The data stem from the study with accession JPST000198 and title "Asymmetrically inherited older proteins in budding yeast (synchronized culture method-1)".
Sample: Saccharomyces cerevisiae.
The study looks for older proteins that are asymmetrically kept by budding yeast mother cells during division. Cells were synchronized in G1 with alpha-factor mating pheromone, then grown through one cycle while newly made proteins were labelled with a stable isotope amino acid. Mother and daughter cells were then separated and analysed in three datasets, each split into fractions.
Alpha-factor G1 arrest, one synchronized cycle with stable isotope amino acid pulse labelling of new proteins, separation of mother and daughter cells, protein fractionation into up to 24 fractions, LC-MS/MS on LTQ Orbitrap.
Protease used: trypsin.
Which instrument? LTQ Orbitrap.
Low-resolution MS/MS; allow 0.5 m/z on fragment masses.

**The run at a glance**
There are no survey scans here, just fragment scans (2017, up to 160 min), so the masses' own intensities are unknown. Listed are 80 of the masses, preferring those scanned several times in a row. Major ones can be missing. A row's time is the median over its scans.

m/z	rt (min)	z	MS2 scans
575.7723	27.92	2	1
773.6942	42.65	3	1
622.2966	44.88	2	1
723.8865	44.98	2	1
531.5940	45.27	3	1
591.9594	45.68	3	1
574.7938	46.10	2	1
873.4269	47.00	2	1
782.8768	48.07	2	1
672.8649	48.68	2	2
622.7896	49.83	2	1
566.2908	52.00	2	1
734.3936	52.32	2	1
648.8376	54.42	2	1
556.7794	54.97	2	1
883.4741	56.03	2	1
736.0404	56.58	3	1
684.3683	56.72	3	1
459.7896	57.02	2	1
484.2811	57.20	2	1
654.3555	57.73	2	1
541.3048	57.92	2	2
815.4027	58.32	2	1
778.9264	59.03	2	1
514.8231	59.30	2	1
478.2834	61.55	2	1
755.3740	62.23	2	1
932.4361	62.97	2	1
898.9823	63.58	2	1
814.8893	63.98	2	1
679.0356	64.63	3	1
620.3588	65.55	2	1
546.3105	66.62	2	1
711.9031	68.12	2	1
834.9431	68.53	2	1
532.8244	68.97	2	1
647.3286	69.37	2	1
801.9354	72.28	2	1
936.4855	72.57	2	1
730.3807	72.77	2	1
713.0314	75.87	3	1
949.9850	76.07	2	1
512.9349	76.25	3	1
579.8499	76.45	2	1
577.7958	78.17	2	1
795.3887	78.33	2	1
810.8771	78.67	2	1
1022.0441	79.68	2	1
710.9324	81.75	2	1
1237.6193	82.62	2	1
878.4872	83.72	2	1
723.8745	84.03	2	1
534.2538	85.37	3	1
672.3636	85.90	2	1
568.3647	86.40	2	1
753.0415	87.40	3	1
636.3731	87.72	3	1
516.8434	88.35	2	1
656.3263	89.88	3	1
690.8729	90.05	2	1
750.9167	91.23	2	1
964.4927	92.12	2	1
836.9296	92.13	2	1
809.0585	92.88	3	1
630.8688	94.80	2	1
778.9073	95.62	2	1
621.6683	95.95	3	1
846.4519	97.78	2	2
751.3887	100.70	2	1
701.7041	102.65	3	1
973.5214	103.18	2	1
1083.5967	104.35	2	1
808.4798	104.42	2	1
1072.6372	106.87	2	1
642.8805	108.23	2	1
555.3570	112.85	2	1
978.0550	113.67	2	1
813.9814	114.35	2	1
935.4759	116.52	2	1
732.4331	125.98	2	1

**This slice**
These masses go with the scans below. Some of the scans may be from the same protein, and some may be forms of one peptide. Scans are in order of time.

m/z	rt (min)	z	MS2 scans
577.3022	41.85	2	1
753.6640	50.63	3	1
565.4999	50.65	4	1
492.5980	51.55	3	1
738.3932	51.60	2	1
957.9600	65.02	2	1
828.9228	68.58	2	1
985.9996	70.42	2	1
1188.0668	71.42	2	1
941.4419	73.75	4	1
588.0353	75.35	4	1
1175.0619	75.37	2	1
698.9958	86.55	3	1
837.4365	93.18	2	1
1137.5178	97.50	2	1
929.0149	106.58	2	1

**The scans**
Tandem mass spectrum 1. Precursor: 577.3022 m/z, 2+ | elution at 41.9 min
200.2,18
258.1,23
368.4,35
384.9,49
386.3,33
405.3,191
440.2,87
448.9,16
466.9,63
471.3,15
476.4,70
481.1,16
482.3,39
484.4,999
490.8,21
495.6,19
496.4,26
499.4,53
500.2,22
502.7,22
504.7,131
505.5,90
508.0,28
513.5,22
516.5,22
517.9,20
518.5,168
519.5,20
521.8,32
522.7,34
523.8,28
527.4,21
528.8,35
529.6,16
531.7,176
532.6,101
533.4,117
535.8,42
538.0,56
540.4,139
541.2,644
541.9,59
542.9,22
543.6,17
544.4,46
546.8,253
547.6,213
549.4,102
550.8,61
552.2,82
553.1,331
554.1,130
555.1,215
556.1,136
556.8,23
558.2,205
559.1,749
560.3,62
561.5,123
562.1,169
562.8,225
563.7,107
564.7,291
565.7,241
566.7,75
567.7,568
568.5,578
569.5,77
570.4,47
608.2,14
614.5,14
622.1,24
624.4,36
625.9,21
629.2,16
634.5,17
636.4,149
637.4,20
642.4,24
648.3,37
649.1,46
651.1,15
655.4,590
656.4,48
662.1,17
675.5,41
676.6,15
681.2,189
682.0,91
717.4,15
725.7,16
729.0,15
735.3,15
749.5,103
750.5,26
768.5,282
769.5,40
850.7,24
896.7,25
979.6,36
Suggested sequence: ADAQIHITER [high]
Protein: Protein SPA2 (SPA2, P23201)
Peaks accounted for: 258.1 = b_3 | 386.3 = b_4 | 405.3 = y_3 | 482.3 = b_5-NH3 | 484.4 = y_8(2+) | 499.4 = b_5 | 518.5 = y_4 | 519.5 = y_4 iso1 | 568.5 = p-H2O(2+) | 636.4 = b_6 | 655.4 = y_5 | 656.4 = y_5 iso1 | 749.5 = b_7 | 768.5 = y_6 | 769.5 = y_6 iso1 | 896.7 = y_7 | 979.6 = b_9

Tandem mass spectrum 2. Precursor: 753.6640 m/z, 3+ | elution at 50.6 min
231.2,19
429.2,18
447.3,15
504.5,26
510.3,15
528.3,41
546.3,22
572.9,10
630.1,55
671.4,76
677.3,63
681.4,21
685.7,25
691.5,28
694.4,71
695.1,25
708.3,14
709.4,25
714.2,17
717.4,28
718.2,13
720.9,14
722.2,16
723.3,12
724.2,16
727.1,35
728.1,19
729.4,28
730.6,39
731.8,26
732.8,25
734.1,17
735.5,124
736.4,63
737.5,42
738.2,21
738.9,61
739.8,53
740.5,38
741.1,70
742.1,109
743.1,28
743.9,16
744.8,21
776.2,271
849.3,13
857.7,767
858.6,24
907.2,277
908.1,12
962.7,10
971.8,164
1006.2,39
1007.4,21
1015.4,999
Suggested sequence: TESEVYYENHPQSYYHGR [high]
Protein: MAP-homologous protein 1 (MHP1, P43638)
Peaks accounted for: 528.3 = b_5-H2O | 546.3 = b_5 | 694.4 = y_11(2+) | 709.4 = b_6 | 776.2 = y_12(2+) | 857.7 = y_13(2+) | 907.2 = y_14(2+) | 971.8 = y_15(2+) | 1015.4 = y_16(2+)

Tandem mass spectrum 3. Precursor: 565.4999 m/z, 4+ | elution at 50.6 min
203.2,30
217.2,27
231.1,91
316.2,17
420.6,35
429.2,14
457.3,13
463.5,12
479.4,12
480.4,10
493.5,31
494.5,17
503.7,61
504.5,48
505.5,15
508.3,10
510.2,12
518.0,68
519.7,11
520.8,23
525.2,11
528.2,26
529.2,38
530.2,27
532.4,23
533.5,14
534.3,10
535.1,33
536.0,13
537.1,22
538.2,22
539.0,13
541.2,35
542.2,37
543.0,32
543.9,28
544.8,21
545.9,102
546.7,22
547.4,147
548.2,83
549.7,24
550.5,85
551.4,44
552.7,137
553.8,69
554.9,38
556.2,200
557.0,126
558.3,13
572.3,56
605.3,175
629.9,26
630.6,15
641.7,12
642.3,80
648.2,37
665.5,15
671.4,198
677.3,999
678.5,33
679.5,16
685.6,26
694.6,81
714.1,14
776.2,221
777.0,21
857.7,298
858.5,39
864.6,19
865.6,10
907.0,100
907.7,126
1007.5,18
Same neutral mass as scan 2, in a different charge state and at about the same time. Shared peaks include scan 2's y_11(2+), y_12(2+), y_13(2+) and y_14(2+).
Suggested sequence: TESEVYYENHPQSYYHGR [high]
Protein: MAP-homologous protein 1 (MHP1, P43638)
Peaks accounted for: 203.2 = a_2 | 231.1 = b_2 | 528.2 = b_5-H2O | 532.4 = y_4 | 605.3 = y_14(3+) | 629.9 = y_10(2+) | 677.3 = y_5-H2O or y_16(3+) | 694.6 = y_11(2+) | 776.2 = y_12(2+) | 857.7 = y_13(2+) | 907.0 = y_14(2+)

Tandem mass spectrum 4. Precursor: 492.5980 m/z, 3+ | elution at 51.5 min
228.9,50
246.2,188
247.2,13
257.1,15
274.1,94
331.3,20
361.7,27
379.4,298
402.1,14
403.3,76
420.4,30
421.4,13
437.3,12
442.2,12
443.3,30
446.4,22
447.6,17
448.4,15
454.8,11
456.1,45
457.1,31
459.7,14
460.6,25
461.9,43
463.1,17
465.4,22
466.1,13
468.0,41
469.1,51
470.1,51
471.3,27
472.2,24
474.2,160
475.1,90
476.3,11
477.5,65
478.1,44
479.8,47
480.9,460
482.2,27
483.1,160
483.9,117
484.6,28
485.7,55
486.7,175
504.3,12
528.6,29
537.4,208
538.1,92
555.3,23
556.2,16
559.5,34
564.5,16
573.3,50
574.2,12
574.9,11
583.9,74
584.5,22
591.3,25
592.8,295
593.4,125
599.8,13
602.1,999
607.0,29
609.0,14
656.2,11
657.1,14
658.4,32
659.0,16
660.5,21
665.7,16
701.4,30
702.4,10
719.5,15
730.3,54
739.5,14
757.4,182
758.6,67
Suggested sequence: C(cam)LETSKPTVEALK [high]
Protein: Uncharacterized protein YNL108C (YNL108C, P53929)
Peaks accounted for: 246.2 = a_2 | 274.1 = b_2 | 331.3 = y_3 | 379.4 = y_7(2+) | 403.3 = b_3 | 537.4 = y_10(2+) | 591.3 = b_5 | 592.8 = y_11-H2O(2+) | 602.1 = y_11(2+) | 660.5 = y_6 | 757.4 = y_7

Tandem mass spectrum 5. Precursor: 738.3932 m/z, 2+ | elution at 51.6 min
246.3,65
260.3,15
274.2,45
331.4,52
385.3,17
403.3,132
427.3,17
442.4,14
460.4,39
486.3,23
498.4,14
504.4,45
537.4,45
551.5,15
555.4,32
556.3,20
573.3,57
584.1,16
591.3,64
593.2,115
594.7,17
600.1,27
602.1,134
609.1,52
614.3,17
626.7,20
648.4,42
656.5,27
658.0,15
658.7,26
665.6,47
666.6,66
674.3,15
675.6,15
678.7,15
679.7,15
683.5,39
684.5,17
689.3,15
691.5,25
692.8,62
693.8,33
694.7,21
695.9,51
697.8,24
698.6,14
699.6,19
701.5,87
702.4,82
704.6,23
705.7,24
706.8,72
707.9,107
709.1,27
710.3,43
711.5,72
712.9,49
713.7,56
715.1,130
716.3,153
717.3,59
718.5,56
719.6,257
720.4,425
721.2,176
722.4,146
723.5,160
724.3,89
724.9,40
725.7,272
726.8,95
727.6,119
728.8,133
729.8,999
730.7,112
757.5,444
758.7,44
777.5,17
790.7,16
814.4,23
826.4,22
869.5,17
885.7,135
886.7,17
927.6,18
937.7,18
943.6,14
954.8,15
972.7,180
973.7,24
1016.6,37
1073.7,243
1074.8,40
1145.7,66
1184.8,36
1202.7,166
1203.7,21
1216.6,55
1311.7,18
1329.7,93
The same neutral mass as scan 4, in a different charge state and at about the same time. Recurring here: scan 4's b_2, b_3, b_5, y_3, y_7, y_10(2+) and y_11(2+).
Suggested sequence: C(cam)LETSKPTVEALK [high]
Protein: Uncharacterized protein YNL108C (YNL108C, P53929)
Peaks accounted for: 246.3 = a_2 | 260.3 = y_2 | 274.2 = b_2 | 331.4 = y_3 | 403.3 = b_3 | 460.4 = y_4 | 486.3 = b_4-H2O | 504.4 = b_4 | 537.4 = y_10(2+) | 573.3 = b_5-H2O | 591.3 = b_5 | 602.1 = y_11(2+) | 658.7 = y_12(2+) | 701.5 = b_6-H2O | 719.6 = b_6 | 729.8 = p-H2O(2+) | 757.5 = y_7 | 758.7 = y_7 iso1 | 885.7 = y_8 | 886.7 = y_8 iso1 | 972.7 = y_9 | 973.7 = y_9 iso1 | 1016.6 = b_9 | 1073.7 = y_10 | 1074.8 = y_10 iso1 | 1145.7 = b_10 | 1184.8 = y_11-H2O | 1202.7 = y_11 | 1203.7 = y_11 iso1 | 1216.6 = b_11 | 1329.7 = b_12

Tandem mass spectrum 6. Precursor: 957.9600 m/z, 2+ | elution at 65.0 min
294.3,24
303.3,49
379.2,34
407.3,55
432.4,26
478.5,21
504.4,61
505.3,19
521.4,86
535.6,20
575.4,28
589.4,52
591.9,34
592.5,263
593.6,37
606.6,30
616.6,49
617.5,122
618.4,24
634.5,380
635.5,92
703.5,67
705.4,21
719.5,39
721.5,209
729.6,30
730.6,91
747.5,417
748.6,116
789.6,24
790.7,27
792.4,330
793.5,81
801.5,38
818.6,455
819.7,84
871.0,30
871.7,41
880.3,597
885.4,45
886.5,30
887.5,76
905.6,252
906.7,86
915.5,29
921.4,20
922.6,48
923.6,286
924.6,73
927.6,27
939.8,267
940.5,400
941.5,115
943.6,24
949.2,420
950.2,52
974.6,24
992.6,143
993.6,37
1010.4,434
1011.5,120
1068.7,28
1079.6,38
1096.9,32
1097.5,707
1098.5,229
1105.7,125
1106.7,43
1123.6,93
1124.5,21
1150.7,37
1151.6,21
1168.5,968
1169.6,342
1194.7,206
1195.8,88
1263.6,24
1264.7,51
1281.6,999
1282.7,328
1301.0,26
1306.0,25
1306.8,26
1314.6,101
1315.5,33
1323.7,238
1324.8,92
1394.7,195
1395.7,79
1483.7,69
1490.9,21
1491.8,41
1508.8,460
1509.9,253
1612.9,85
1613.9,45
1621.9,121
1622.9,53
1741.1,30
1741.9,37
Suggested sequence: VGHINIIASSMAEC(cam)EQR [high]
Protein: Phosphoribosylaminoimidazole carboxylase (ADE2, P21264)
Peaks accounted for: 294.3 = b_3 | 303.3 = y_2 | 379.2 = a_4 | 407.3 = b_4 | 432.4 = y_3 | 504.4 = b_5-NH3 | 505.3 = b_5-NH3 iso1 | 521.4 = b_5 | 575.4 = y_4-NH3 | 592.5 = y_4 | 593.6 = y_4 iso1 | 606.6 = a_6 | 617.5 = b_6-NH3 | 618.4 = b_6-NH3 iso1 | 634.5 = b_6 | 635.5 = b_6 iso1 | 719.5 = a_7 | 721.5 = y_5 | 729.6 = b_7-H2O | 730.6 = b_7-NH3 | 747.5 = b_7 | 748.6 = b_7 iso1 | 792.4 = y_6 | 793.5 = y_6 iso1 | 801.5 = b_8-NH3 | 818.6 = b_8 | 819.7 = b_8 iso1 | 880.3 = y_15(2+) | 905.6 = b_9 | 906.7 = b_9 iso1 | 923.6 = y_7 | 924.6 = y_7 iso1 | 949.2 = p-H2O(2+) | 974.6 = b_10-H2O | 992.6 = b_10 | 993.6 = b_10 iso1 | 1010.4 = y_8 | 1011.5 = y_8 iso1 | 1097.5 = y_9 | 1098.5 = y_9 iso1 | 1105.7 = b_11-H2O | 1123.6 = b_11 | 1124.5 = b_11 iso1 | 1168.5 = y_10 | 1169.6 = y_10 iso1 | 1194.7 = b_12 | 1195.8 = b_12 iso1 | 1263.6 = y_11-H2O | 1281.6 = y_11 | 1282.7 = y_11 iso1 | 1306.8 = b_13-NH3 | 1323.7 = b_13 | 1324.8 = b_13 iso1 | 1394.7 = y_12 | 1395.7 = y_12 iso1 | 1483.7 = b_14 | 1491.8 = y_13-NH3 | 1508.8 = y_13 | 1509.9 = y_13 iso1 | 1612.9 = b_15 | 1613.9 = b_15 iso1 | 1621.9 = y_14 | 1622.9 = y_14 iso1 | 1741.9 = y_15-NH3

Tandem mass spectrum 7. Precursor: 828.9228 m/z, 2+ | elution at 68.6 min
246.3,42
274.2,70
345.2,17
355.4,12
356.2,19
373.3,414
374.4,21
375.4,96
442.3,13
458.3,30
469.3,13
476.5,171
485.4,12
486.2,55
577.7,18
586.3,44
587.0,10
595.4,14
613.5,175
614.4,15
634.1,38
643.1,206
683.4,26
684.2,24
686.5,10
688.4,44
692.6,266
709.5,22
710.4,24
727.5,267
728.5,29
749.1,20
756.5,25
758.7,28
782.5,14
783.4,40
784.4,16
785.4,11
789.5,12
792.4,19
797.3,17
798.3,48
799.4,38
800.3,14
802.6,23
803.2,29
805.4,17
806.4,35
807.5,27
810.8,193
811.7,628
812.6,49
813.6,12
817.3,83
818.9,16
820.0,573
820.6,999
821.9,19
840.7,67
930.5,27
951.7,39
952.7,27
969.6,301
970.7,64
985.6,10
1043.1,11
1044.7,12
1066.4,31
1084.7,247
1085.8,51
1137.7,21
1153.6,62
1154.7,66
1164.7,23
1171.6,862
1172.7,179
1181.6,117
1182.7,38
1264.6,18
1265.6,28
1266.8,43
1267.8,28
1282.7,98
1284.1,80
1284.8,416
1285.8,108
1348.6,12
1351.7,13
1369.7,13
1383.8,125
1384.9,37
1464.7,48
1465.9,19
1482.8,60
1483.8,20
Suggested sequence: C(cam)LVISDELNHTSIR [high]
Protein: Serine palmitoyltransferase 2 (LCB2, P40970)
Peaks accounted for: 246.3 = a_2 | 274.2 = b_2 | 373.3 = b_3 | 374.4 = b_3 iso1 | 375.4 = y_3 | 476.5 = y_4 | 486.2 = b_4 | 613.5 = y_5 | 614.4 = y_5 iso1 | 643.1 = y_11(2+) | 688.4 = b_6 | 692.6 = y_12(2+) | 709.5 = y_6-H2O | 710.4 = y_6-NH3 | 727.5 = y_6 | 728.5 = y_6 iso1 | 817.3 = b_7 | 820.0 = p-H2O(2+) | 840.7 = y_7 | 930.5 = b_8 | 951.7 = y_8-H2O | 969.6 = y_8 | 970.7 = y_8 iso1 | 1084.7 = y_9 | 1085.8 = y_9 iso1 | 1154.7 = y_10-NH3 | 1164.7 = b_10-NH3 | 1171.6 = y_10 | 1172.7 = y_10 iso1 | 1181.6 = b_10 | 1182.7 = b_10 iso1 | 1265.6 = b_11-NH3 | 1266.8 = y_11-H2O | 1282.7 = b_11 | 1284.8 = y_11 | 1285.8 = y_11 iso1 | 1383.8 = y_12 | 1384.9 = y_12 iso1 | 1464.7 = b_13-H2O | 1482.8 = b_13 | 1483.8 = b_13 iso1

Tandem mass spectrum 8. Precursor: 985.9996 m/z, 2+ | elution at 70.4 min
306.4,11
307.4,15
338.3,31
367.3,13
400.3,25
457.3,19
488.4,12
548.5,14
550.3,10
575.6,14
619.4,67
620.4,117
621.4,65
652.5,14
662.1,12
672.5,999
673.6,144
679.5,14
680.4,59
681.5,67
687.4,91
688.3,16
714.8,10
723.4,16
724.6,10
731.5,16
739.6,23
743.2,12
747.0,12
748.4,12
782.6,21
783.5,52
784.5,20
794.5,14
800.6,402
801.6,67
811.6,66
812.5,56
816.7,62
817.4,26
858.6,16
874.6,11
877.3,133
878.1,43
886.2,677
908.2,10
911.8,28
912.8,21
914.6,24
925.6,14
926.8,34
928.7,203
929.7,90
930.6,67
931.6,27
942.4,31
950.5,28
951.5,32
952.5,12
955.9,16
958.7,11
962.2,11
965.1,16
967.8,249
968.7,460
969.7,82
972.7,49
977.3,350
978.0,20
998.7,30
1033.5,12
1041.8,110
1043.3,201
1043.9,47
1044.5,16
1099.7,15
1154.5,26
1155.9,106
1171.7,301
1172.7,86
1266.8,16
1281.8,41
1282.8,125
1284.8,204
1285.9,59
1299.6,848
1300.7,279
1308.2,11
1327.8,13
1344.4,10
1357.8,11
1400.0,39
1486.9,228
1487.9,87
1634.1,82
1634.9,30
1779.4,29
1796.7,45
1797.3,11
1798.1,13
Suggested sequence: ISHFSDENLQQPSSLLR [high]
Protein: U3 small nucleolar RNA-associated protein 20 (UTP20, P35194)
Peaks accounted for: 338.3 = b_3 | 488.4 = y_4 | 672.5 = y_6 | 673.6 = y_6 iso1 | 687.4 = b_6 | 688.3 = b_6 iso1 | 782.6 = y_7-H2O | 783.5 = y_7-NH3 | 784.5 = y_7-NH3 iso1 | 800.6 = y_7 | 801.6 = y_7 iso1 | 816.7 = b_7 | 877.3 = y_15-H2O(2+) | 886.2 = y_15(2+) | 928.7 = y_8 | 977.3 = p-H2O(2+) | 1041.8 = y_9 | 1154.5 = b_10-NH3 | 1155.9 = y_10 | 1171.7 = b_10 | 1172.7 = b_10 iso1 | 1281.8 = b_11-H2O | 1282.8 = b_11-NH3 | 1284.8 = y_11 | 1285.9 = y_11 iso1 | 1299.6 = b_11 | 1300.7 = b_11 iso1 | 1400.0 = y_12 | 1486.9 = y_13 | 1487.9 = y_13 iso1 | 1634.1 = y_14 | 1634.9 = y_14 iso1

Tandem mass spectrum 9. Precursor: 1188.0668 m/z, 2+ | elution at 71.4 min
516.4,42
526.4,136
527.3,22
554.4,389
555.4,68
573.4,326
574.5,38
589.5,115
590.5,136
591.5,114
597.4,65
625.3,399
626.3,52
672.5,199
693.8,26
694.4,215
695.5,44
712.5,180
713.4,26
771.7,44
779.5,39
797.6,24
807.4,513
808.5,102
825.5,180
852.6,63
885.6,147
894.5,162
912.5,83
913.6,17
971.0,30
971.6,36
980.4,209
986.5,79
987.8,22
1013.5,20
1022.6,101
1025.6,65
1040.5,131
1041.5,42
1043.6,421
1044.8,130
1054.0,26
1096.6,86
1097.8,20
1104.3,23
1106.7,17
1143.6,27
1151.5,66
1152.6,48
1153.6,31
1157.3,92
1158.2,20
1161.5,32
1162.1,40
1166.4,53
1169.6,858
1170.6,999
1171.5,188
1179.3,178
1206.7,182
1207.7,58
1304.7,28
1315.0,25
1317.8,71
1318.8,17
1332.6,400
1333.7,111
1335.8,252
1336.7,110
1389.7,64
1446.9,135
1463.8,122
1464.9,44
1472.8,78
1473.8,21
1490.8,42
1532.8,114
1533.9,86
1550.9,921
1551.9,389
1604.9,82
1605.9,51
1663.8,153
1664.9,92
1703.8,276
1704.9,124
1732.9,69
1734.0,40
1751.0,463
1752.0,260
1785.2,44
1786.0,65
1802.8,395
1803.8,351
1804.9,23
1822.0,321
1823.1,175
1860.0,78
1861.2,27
Suggested sequence: (pyro)-QGTFHASISQEYGTNVVGGTNPK [high]
Protein: Succinate--CoA ligase [ADP-forming] subunit alpha, mitochondrial (LSC1, P53598)
Peaks accounted for: 516.4 = y_5 | 526.4 = a_5 | 554.4 = b_5 | 573.4 = y_6 | 574.5 = y_6 iso1 | 597.4 = a_6 | 625.3 = b_6 | 626.3 = b_6 iso1 | 672.5 = y_7 | 694.4 = b_7-H2O | 712.5 = b_7 | 713.4 = b_7 iso1 | 797.6 = a_8 | 825.5 = b_8 | 885.6 = y_9 | 894.5 = b_9-H2O | 912.5 = b_9 | 913.6 = b_9 iso1 | 980.4 = y_19(2+) | 986.5 = y_10 | 1022.6 = b_10-H2O | 1025.6 = y_11-H2O | 1040.5 = b_10 | 1041.5 = b_10 iso1 | 1043.6 = y_11 | 1044.8 = y_11 iso1 | 1104.3 = y_21(2+) | 1151.5 = b_11-H2O | 1169.6 = b_11 | 1179.3 = p-H2O(2+) | 1206.7 = y_12 | 1207.7 = y_12 iso1 | 1304.7 = a_12 | 1317.8 = y_13-H2O | 1332.6 = b_12 | 1333.7 = b_12 iso1 | 1335.8 = y_13 | 1336.7 = y_13 iso1 | 1389.7 = b_13 | 1463.8 = y_14 | 1464.9 = y_14 iso1 | 1472.8 = b_14-H2O | 1490.8 = b_14 | 1532.8 = y_15-H2O | 1533.9 = y_15-H2O iso1 | 1550.9 = y_15 | 1551.9 = y_15 iso1 | 1604.9 = b_15 | 1605.9 = b_15 iso1 | 1663.8 = y_16 | 1664.9 = y_16 iso1 | 1703.8 = b_16 | 1704.9 = b_16 iso1 | 1732.9 = y_17-H2O | 1751.0 = y_17 | 1752.0 = y_17 iso1 | 1786.0 = b_17-NH3 | 1802.8 = b_17 | 1803.8 = b_17 iso1 | 1822.0 = y_18 | 1823.1 = y_18 iso1 | 1860.0 = b_18

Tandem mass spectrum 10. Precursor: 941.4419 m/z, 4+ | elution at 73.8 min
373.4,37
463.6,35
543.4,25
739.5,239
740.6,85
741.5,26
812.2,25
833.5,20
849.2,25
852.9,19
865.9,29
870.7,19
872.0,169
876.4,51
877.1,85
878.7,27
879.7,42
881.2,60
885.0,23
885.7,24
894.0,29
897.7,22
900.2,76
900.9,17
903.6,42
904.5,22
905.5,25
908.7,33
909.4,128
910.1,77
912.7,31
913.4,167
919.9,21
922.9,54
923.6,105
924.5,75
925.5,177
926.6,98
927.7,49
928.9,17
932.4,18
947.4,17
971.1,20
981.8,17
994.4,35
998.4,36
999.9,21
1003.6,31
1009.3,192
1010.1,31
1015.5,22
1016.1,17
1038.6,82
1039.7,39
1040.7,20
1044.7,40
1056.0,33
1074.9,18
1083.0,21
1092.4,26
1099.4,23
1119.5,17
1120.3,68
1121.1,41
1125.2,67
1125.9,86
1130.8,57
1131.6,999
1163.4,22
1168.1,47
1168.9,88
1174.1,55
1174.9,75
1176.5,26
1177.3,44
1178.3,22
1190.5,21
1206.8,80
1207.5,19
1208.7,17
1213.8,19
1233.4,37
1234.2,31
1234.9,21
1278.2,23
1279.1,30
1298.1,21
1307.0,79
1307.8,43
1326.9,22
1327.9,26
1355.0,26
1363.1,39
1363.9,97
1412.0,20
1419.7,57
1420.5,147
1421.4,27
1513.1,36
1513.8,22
Suggested sequence: DKEPYSTYTYHSPRPGDDSTQEGILWPVHC(cam)VK [high]
Protein: Nicotinamidase (PNC1, P53184)
Peaks accounted for: 373.4 = b_3 | 739.5 = y_6 | 740.6 = y_6 iso1 | 909.4 = b_24(3+) | 925.5 = y_7 | 926.6 = y_7 iso1 | 971.1 = y_17(2+) | 1038.6 = y_8 | 1039.7 = y_8 iso1 | 1278.2 = b_22(2+) | 1363.1 = b_24(2+) | 1419.7 = b_25(2+)

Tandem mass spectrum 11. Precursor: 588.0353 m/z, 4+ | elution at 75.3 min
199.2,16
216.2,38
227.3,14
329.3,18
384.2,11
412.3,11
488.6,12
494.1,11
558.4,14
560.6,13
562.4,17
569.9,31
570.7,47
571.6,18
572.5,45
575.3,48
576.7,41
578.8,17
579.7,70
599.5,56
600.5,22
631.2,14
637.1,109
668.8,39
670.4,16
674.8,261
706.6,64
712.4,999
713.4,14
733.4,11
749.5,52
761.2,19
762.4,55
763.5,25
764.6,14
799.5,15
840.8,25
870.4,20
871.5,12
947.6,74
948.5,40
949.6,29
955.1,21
Suggested sequence: SQLLYSHSLAHELAEYC(cam)EAK [fairly high]
Protein: Low specificity L-threonine aldolase (GLY1, P37303)
Peaks accounted for: 216.2 = b_2 | 674.8 = b_12-H2O(2+) or y_17(3+) | 712.4 = y_18(3+) | 840.8 = b_15(2+) | 870.4 = y_7 | 871.5 = y_7 iso1

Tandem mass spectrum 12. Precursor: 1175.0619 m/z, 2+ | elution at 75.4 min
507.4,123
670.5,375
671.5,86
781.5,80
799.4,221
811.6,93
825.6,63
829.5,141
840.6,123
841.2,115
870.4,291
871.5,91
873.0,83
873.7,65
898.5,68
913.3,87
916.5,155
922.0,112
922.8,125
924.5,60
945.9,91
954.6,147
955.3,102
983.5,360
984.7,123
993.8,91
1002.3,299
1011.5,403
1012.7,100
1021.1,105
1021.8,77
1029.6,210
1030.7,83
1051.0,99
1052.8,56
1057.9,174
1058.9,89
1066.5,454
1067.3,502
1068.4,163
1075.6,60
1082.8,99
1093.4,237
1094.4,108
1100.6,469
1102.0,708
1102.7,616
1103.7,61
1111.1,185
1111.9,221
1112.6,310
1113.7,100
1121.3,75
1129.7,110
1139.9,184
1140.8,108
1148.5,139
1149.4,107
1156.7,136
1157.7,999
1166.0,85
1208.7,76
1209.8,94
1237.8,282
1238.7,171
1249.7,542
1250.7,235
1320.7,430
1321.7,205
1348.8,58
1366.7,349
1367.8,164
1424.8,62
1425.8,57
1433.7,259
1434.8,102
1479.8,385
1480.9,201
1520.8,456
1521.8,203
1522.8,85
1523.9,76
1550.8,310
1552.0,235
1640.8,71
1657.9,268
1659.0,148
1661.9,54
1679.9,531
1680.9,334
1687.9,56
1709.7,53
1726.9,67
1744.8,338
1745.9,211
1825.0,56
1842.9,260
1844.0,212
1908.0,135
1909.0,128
Suggested sequence: SQLLYSHSLAHELAEYC(cam)EAK [high]
Protein: Low specificity L-threonine aldolase (GLY1, P37303)
Peaks accounted for: 507.4 = y_4 | 670.5 = y_5 | 671.5 = y_5 iso1 | 799.4 = y_6 | 829.5 = b_7 | 870.4 = y_7 | 871.5 = y_7 iso1 | 873.0 = y_15(2+) | 898.5 = b_8-H2O | 916.5 = b_8 | 922.0 = b_16(2+) | 954.6 = y_16(2+) | 983.5 = y_8 | 984.7 = y_8 iso1 | 1002.3 = b_17(2+) or y_17-H2O(2+) | 1011.5 = y_17(2+) or b_9-H2O | 1029.6 = b_9 | 1030.7 = b_9 iso1 | 1066.5 = b_18(2+) | 1100.6 = b_10 | 1112.6 = y_9 | 1113.7 = y_9 iso1 | 1237.8 = b_11 | 1238.7 = b_11 iso1 | 1249.7 = y_10 | 1250.7 = y_10 iso1 | 1320.7 = y_11 | 1321.7 = y_11 iso1 | 1348.8 = b_12-H2O | 1366.7 = b_12 | 1367.8 = b_12 iso1 | 1433.7 = y_12 | 1434.8 = y_12 iso1 | 1479.8 = b_13 | 1480.9 = b_13 iso1 | 1520.8 = y_13 | 1521.8 = y_13 iso1 | 1550.8 = b_14 | 1552.0 = b_14 iso1 | 1640.8 = y_14-NH3 | 1657.9 = y_14 | 1659.0 = y_14 iso1 | 1661.9 = b_15-H2O | 1679.9 = b_15 | 1680.9 = b_15 iso1 | 1726.9 = y_15-H2O | 1744.8 = y_15 | 1745.9 = y_15 iso1 | 1825.0 = b_16-H2O | 1842.9 = b_16 | 1844.0 = b_16 iso1 | 1908.0 = y_16 | 1909.0 = y_16 iso1

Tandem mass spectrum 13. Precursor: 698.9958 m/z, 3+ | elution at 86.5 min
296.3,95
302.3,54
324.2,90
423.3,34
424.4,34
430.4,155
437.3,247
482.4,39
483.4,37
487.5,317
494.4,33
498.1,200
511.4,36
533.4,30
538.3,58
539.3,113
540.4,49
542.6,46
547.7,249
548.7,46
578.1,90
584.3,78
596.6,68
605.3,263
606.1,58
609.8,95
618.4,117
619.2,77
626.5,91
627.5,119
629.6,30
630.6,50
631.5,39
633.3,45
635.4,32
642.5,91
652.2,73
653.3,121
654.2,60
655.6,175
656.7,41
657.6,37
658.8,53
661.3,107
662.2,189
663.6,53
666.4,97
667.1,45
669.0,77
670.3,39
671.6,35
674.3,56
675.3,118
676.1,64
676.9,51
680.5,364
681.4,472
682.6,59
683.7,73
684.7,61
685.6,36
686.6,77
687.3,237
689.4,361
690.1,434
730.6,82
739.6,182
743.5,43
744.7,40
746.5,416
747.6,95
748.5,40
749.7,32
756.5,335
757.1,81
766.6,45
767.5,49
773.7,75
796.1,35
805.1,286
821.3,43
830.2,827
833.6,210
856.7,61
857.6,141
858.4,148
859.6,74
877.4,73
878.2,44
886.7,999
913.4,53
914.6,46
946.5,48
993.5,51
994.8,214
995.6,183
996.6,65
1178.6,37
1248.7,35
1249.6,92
Suggested sequence: C(cam)YLFIDEAHSIGAMGPTGR [high]
Protein: Serine palmitoyltransferase 2 (LCB2, P40970)
Peaks accounted for: 296.3 = a_2 | 324.2 = b_2 | 430.4 = y_4 or y_9(2+) | 437.3 = b_3 | 487.5 = y_5 | 542.6 = y_11(2+) | 578.1 = y_12(2+) | 584.3 = b_4 | 618.4 = y_6 | 642.5 = y_13(2+) | 666.4 = b_11-H2O(2+) | 675.3 = b_11(2+) | 689.4 = y_7 | 730.6 = b_13-H2O(2+) | 739.6 = b_13(2+) | 746.5 = y_8 | 747.6 = y_8 iso1 | 756.5 = y_15(2+) | 805.1 = b_14(2+) | 830.2 = y_16(2+) | 833.6 = b_15(2+) | 886.7 = y_17(2+) | 946.5 = y_10

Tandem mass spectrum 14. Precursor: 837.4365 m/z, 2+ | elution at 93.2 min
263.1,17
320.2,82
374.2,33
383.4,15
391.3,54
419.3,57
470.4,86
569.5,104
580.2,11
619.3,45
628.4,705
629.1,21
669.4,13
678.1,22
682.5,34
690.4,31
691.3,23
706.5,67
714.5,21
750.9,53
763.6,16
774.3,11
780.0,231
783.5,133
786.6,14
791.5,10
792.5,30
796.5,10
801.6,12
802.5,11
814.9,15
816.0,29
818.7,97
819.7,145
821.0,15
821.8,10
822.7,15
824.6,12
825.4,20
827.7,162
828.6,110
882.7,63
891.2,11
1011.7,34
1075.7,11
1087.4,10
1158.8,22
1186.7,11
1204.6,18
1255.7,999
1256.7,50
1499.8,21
Suggested sequence: DFGVPFEVTIVSAHR [high]
Protein: Phosphoribosylaminoimidazole carboxylase (ADE2, P21264)
Peaks accounted for: 320.2 = b_3 | 383.4 = y_3 | 391.3 = a_4 | 419.3 = b_4 | 470.4 = y_4 | 569.5 = y_5 | 628.4 = y_11(2+) | 678.1 = y_12(2+) | 682.5 = y_6 | 706.5 = y_13(2+) | 780.0 = y_14(2+) | 783.5 = y_7 | 792.5 = b_7 | 882.7 = y_8 | 1011.7 = y_9 | 1158.8 = y_10 | 1186.7 = b_11-H2O | 1255.7 = y_11 | 1256.7 = y_11 iso1 | 1499.8 = b_14

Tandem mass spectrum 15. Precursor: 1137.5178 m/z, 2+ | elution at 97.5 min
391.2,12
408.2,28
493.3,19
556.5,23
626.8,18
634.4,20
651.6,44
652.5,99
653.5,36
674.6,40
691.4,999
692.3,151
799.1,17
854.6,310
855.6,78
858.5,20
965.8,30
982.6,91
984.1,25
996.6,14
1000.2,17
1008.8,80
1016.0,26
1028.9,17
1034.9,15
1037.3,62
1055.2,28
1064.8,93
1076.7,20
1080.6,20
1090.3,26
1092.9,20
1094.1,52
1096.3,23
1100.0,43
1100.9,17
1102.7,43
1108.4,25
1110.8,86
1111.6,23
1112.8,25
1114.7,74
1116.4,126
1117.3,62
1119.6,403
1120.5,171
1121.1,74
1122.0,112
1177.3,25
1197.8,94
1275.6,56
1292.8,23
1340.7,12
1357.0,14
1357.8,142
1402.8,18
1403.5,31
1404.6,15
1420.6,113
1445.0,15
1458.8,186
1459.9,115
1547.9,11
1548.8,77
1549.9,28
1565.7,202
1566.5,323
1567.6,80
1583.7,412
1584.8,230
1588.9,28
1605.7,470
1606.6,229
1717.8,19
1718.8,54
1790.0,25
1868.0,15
Suggested sequence: NSGPEAIFTC(cam)SQQYPWNFK [high]
Protein: Serine/threonine-protein kinase PSK2 (PSK2, Q08217)
Peaks accounted for: 408.2 = y_3 | 556.5 = b_6 | 651.6 = b_7-H2O | 652.5 = b_7-NH3 | 653.5 = b_7-NH3 iso1 | 691.4 = y_5 | 692.3 = y_5 iso1 | 854.6 = y_6 | 855.6 = y_6 iso1 | 982.6 = y_7 | 1008.8 = y_16(2+) | 1037.3 = y_17(2+) | 1080.6 = y_18(2+) | 1110.8 = y_8 | 1111.6 = y_8 iso1 | 1197.8 = y_9 | 1275.6 = b_12-NH3 | 1292.8 = b_12 | 1357.8 = y_10 | 1402.8 = b_13-H2O | 1403.5 = b_13-NH3 | 1404.6 = b_13-NH3 iso1 | 1420.6 = b_13 | 1458.8 = y_11 | 1459.9 = y_11 iso1 | 1565.7 = b_14-H2O | 1583.7 = b_14 | 1584.8 = b_14 iso1 | 1588.9 = y_12-NH3 | 1605.7 = y_12 | 1606.6 = y_12 iso1 | 1718.8 = y_13 | 1790.0 = y_14

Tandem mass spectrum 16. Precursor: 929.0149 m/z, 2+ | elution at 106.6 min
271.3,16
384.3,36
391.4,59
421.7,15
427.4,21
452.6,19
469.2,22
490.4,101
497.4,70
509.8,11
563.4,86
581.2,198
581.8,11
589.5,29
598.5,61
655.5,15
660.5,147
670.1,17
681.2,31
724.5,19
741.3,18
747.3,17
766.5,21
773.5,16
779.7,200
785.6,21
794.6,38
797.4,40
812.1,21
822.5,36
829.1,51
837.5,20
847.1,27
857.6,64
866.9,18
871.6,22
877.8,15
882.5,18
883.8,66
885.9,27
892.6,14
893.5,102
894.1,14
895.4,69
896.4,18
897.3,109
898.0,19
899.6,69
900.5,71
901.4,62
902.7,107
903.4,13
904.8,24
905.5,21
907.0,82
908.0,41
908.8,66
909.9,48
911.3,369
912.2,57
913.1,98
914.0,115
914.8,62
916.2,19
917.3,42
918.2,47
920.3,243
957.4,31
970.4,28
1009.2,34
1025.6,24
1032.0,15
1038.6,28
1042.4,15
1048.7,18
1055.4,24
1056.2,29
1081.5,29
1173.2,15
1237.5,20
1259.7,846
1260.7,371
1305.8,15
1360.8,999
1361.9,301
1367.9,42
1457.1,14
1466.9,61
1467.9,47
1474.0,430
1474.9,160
Suggested sequence: NVGIITPNQFIAVVSER [high]
Protein: Putative lipoate-protein ligase A (AIM22, P47051)
Peaks accounted for: 384.3 = b_4 | 391.4 = y_3 | 490.4 = y_4 | 497.4 = b_5 | 589.5 = y_5 | 598.5 = b_6 | 660.5 = y_6 | 773.5 = y_7 | 822.5 = y_15(2+) | 902.7 = y_8-H2O | 920.3 = p-H2O(2+) | 1259.7 = y_11 | 1260.7 = y_11 iso1 | 1360.8 = y_12 | 1361.9 = y_12 iso1 | 1367.9 = b_13 | 1466.9 = b_14 | 1467.9 = b_14 iso1 | 1474.0 = y_13 | 1474.9 = y_13 iso1

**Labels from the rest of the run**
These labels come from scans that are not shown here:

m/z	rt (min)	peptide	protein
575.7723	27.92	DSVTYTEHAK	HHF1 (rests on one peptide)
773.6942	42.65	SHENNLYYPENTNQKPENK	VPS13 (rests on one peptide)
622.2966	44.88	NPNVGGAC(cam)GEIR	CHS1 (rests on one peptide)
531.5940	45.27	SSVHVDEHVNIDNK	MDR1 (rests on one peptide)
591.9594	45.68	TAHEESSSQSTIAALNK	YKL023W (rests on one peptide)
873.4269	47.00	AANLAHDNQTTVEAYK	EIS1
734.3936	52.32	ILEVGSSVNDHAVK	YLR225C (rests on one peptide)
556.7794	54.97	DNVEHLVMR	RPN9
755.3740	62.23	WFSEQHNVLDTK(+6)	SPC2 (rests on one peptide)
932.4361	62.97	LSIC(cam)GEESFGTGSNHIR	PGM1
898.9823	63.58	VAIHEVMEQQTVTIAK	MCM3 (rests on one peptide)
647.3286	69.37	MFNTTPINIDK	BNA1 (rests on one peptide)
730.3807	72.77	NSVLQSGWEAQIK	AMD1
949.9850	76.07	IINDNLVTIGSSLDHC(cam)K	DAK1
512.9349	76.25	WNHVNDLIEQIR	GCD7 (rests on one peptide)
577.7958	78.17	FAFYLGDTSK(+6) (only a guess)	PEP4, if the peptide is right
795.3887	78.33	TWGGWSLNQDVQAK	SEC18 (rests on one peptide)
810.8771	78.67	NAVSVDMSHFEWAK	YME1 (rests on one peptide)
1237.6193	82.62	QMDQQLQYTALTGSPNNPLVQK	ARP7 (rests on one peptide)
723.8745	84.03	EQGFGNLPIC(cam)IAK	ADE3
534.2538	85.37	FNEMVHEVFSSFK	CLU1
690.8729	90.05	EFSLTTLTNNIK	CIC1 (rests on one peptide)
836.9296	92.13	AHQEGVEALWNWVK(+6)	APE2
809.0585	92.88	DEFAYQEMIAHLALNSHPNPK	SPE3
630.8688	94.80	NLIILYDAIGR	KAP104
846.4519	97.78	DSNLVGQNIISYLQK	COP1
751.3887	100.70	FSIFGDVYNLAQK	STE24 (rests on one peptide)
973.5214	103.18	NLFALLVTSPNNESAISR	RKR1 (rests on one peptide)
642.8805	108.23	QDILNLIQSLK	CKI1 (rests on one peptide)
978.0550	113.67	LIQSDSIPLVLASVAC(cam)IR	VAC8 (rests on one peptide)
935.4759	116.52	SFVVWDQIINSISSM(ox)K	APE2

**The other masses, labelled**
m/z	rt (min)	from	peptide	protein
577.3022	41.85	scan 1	ADAQIHITER	SPA2
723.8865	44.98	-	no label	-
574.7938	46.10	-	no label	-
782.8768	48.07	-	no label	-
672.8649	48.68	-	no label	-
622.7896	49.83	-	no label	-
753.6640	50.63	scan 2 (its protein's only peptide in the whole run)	TESEVYYENHPQSYYHGR	MHP1 (rests on one peptide)
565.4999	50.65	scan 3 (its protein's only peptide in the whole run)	TESEVYYENHPQSYYHGR	MHP1 (rests on one peptide)
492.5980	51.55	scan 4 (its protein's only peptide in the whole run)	C(cam)LETSKPTVEALK	YNL108C (rests on one peptide)
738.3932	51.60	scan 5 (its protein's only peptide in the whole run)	C(cam)LETSKPTVEALK	YNL108C (rests on one peptide)
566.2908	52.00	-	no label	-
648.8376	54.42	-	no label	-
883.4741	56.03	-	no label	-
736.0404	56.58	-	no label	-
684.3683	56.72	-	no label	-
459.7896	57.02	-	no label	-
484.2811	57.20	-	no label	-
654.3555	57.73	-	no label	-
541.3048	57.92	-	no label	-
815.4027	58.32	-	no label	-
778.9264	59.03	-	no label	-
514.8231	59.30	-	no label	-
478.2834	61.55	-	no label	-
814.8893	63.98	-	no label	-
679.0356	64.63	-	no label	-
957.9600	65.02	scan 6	VGHINIIASSMAEC(cam)EQR	ADE2
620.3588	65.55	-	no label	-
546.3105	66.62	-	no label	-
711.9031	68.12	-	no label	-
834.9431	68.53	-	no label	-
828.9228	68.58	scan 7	C(cam)LVISDELNHTSIR	LCB2
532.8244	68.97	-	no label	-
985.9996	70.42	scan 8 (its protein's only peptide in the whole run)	ISHFSDENLQQPSSLLR	UTP20 (rests on one peptide)
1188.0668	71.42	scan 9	(pyro)-QGTFHASISQEYGTNVVGGTNPK	LSC1
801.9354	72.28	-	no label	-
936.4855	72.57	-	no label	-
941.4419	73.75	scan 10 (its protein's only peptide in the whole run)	DKEPYSTYTYHSPRPGDDSTQEGILWPVHC(cam)VK	PNC1 (rests on one peptide)
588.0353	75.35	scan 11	SQLLYSHSLAHELAEYC(cam)EAK	GLY1
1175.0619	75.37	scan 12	SQLLYSHSLAHELAEYC(cam)EAK	GLY1
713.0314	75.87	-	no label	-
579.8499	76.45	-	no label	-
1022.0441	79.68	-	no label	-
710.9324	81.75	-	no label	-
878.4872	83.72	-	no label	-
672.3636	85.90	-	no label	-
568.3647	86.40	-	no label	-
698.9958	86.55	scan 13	C(cam)YLFIDEAHSIGAMGPTGR	LCB2
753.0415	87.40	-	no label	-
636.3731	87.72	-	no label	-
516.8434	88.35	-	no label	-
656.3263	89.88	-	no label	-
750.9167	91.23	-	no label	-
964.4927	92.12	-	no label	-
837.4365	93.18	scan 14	DFGVPFEVTIVSAHR	ADE2
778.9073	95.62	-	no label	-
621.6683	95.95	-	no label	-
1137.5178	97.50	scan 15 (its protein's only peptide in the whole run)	NSGPEAIFTC(cam)SQQYPWNFK	PSK2 (rests on one peptide)
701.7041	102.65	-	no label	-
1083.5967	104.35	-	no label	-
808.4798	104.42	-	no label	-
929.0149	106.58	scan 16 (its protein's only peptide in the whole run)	NVGIITPNQFIAVVSER	AIM22 (rests on one peptide)
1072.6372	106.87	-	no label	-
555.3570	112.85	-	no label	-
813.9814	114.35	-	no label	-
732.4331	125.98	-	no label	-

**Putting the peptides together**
- Scans 6 and 14: 2 peptides of Phosphoribosylaminoimidazole carboxylase (ADE2, P21264). These scans cover residues 359-375 and 427-441 of its 571 residues.
- Scans 7 and 13: 2 peptides of Serine palmitoyltransferase 2 (LCB2, P40970). These scans cover residues 241-254 and 326-344 of its 561 residues.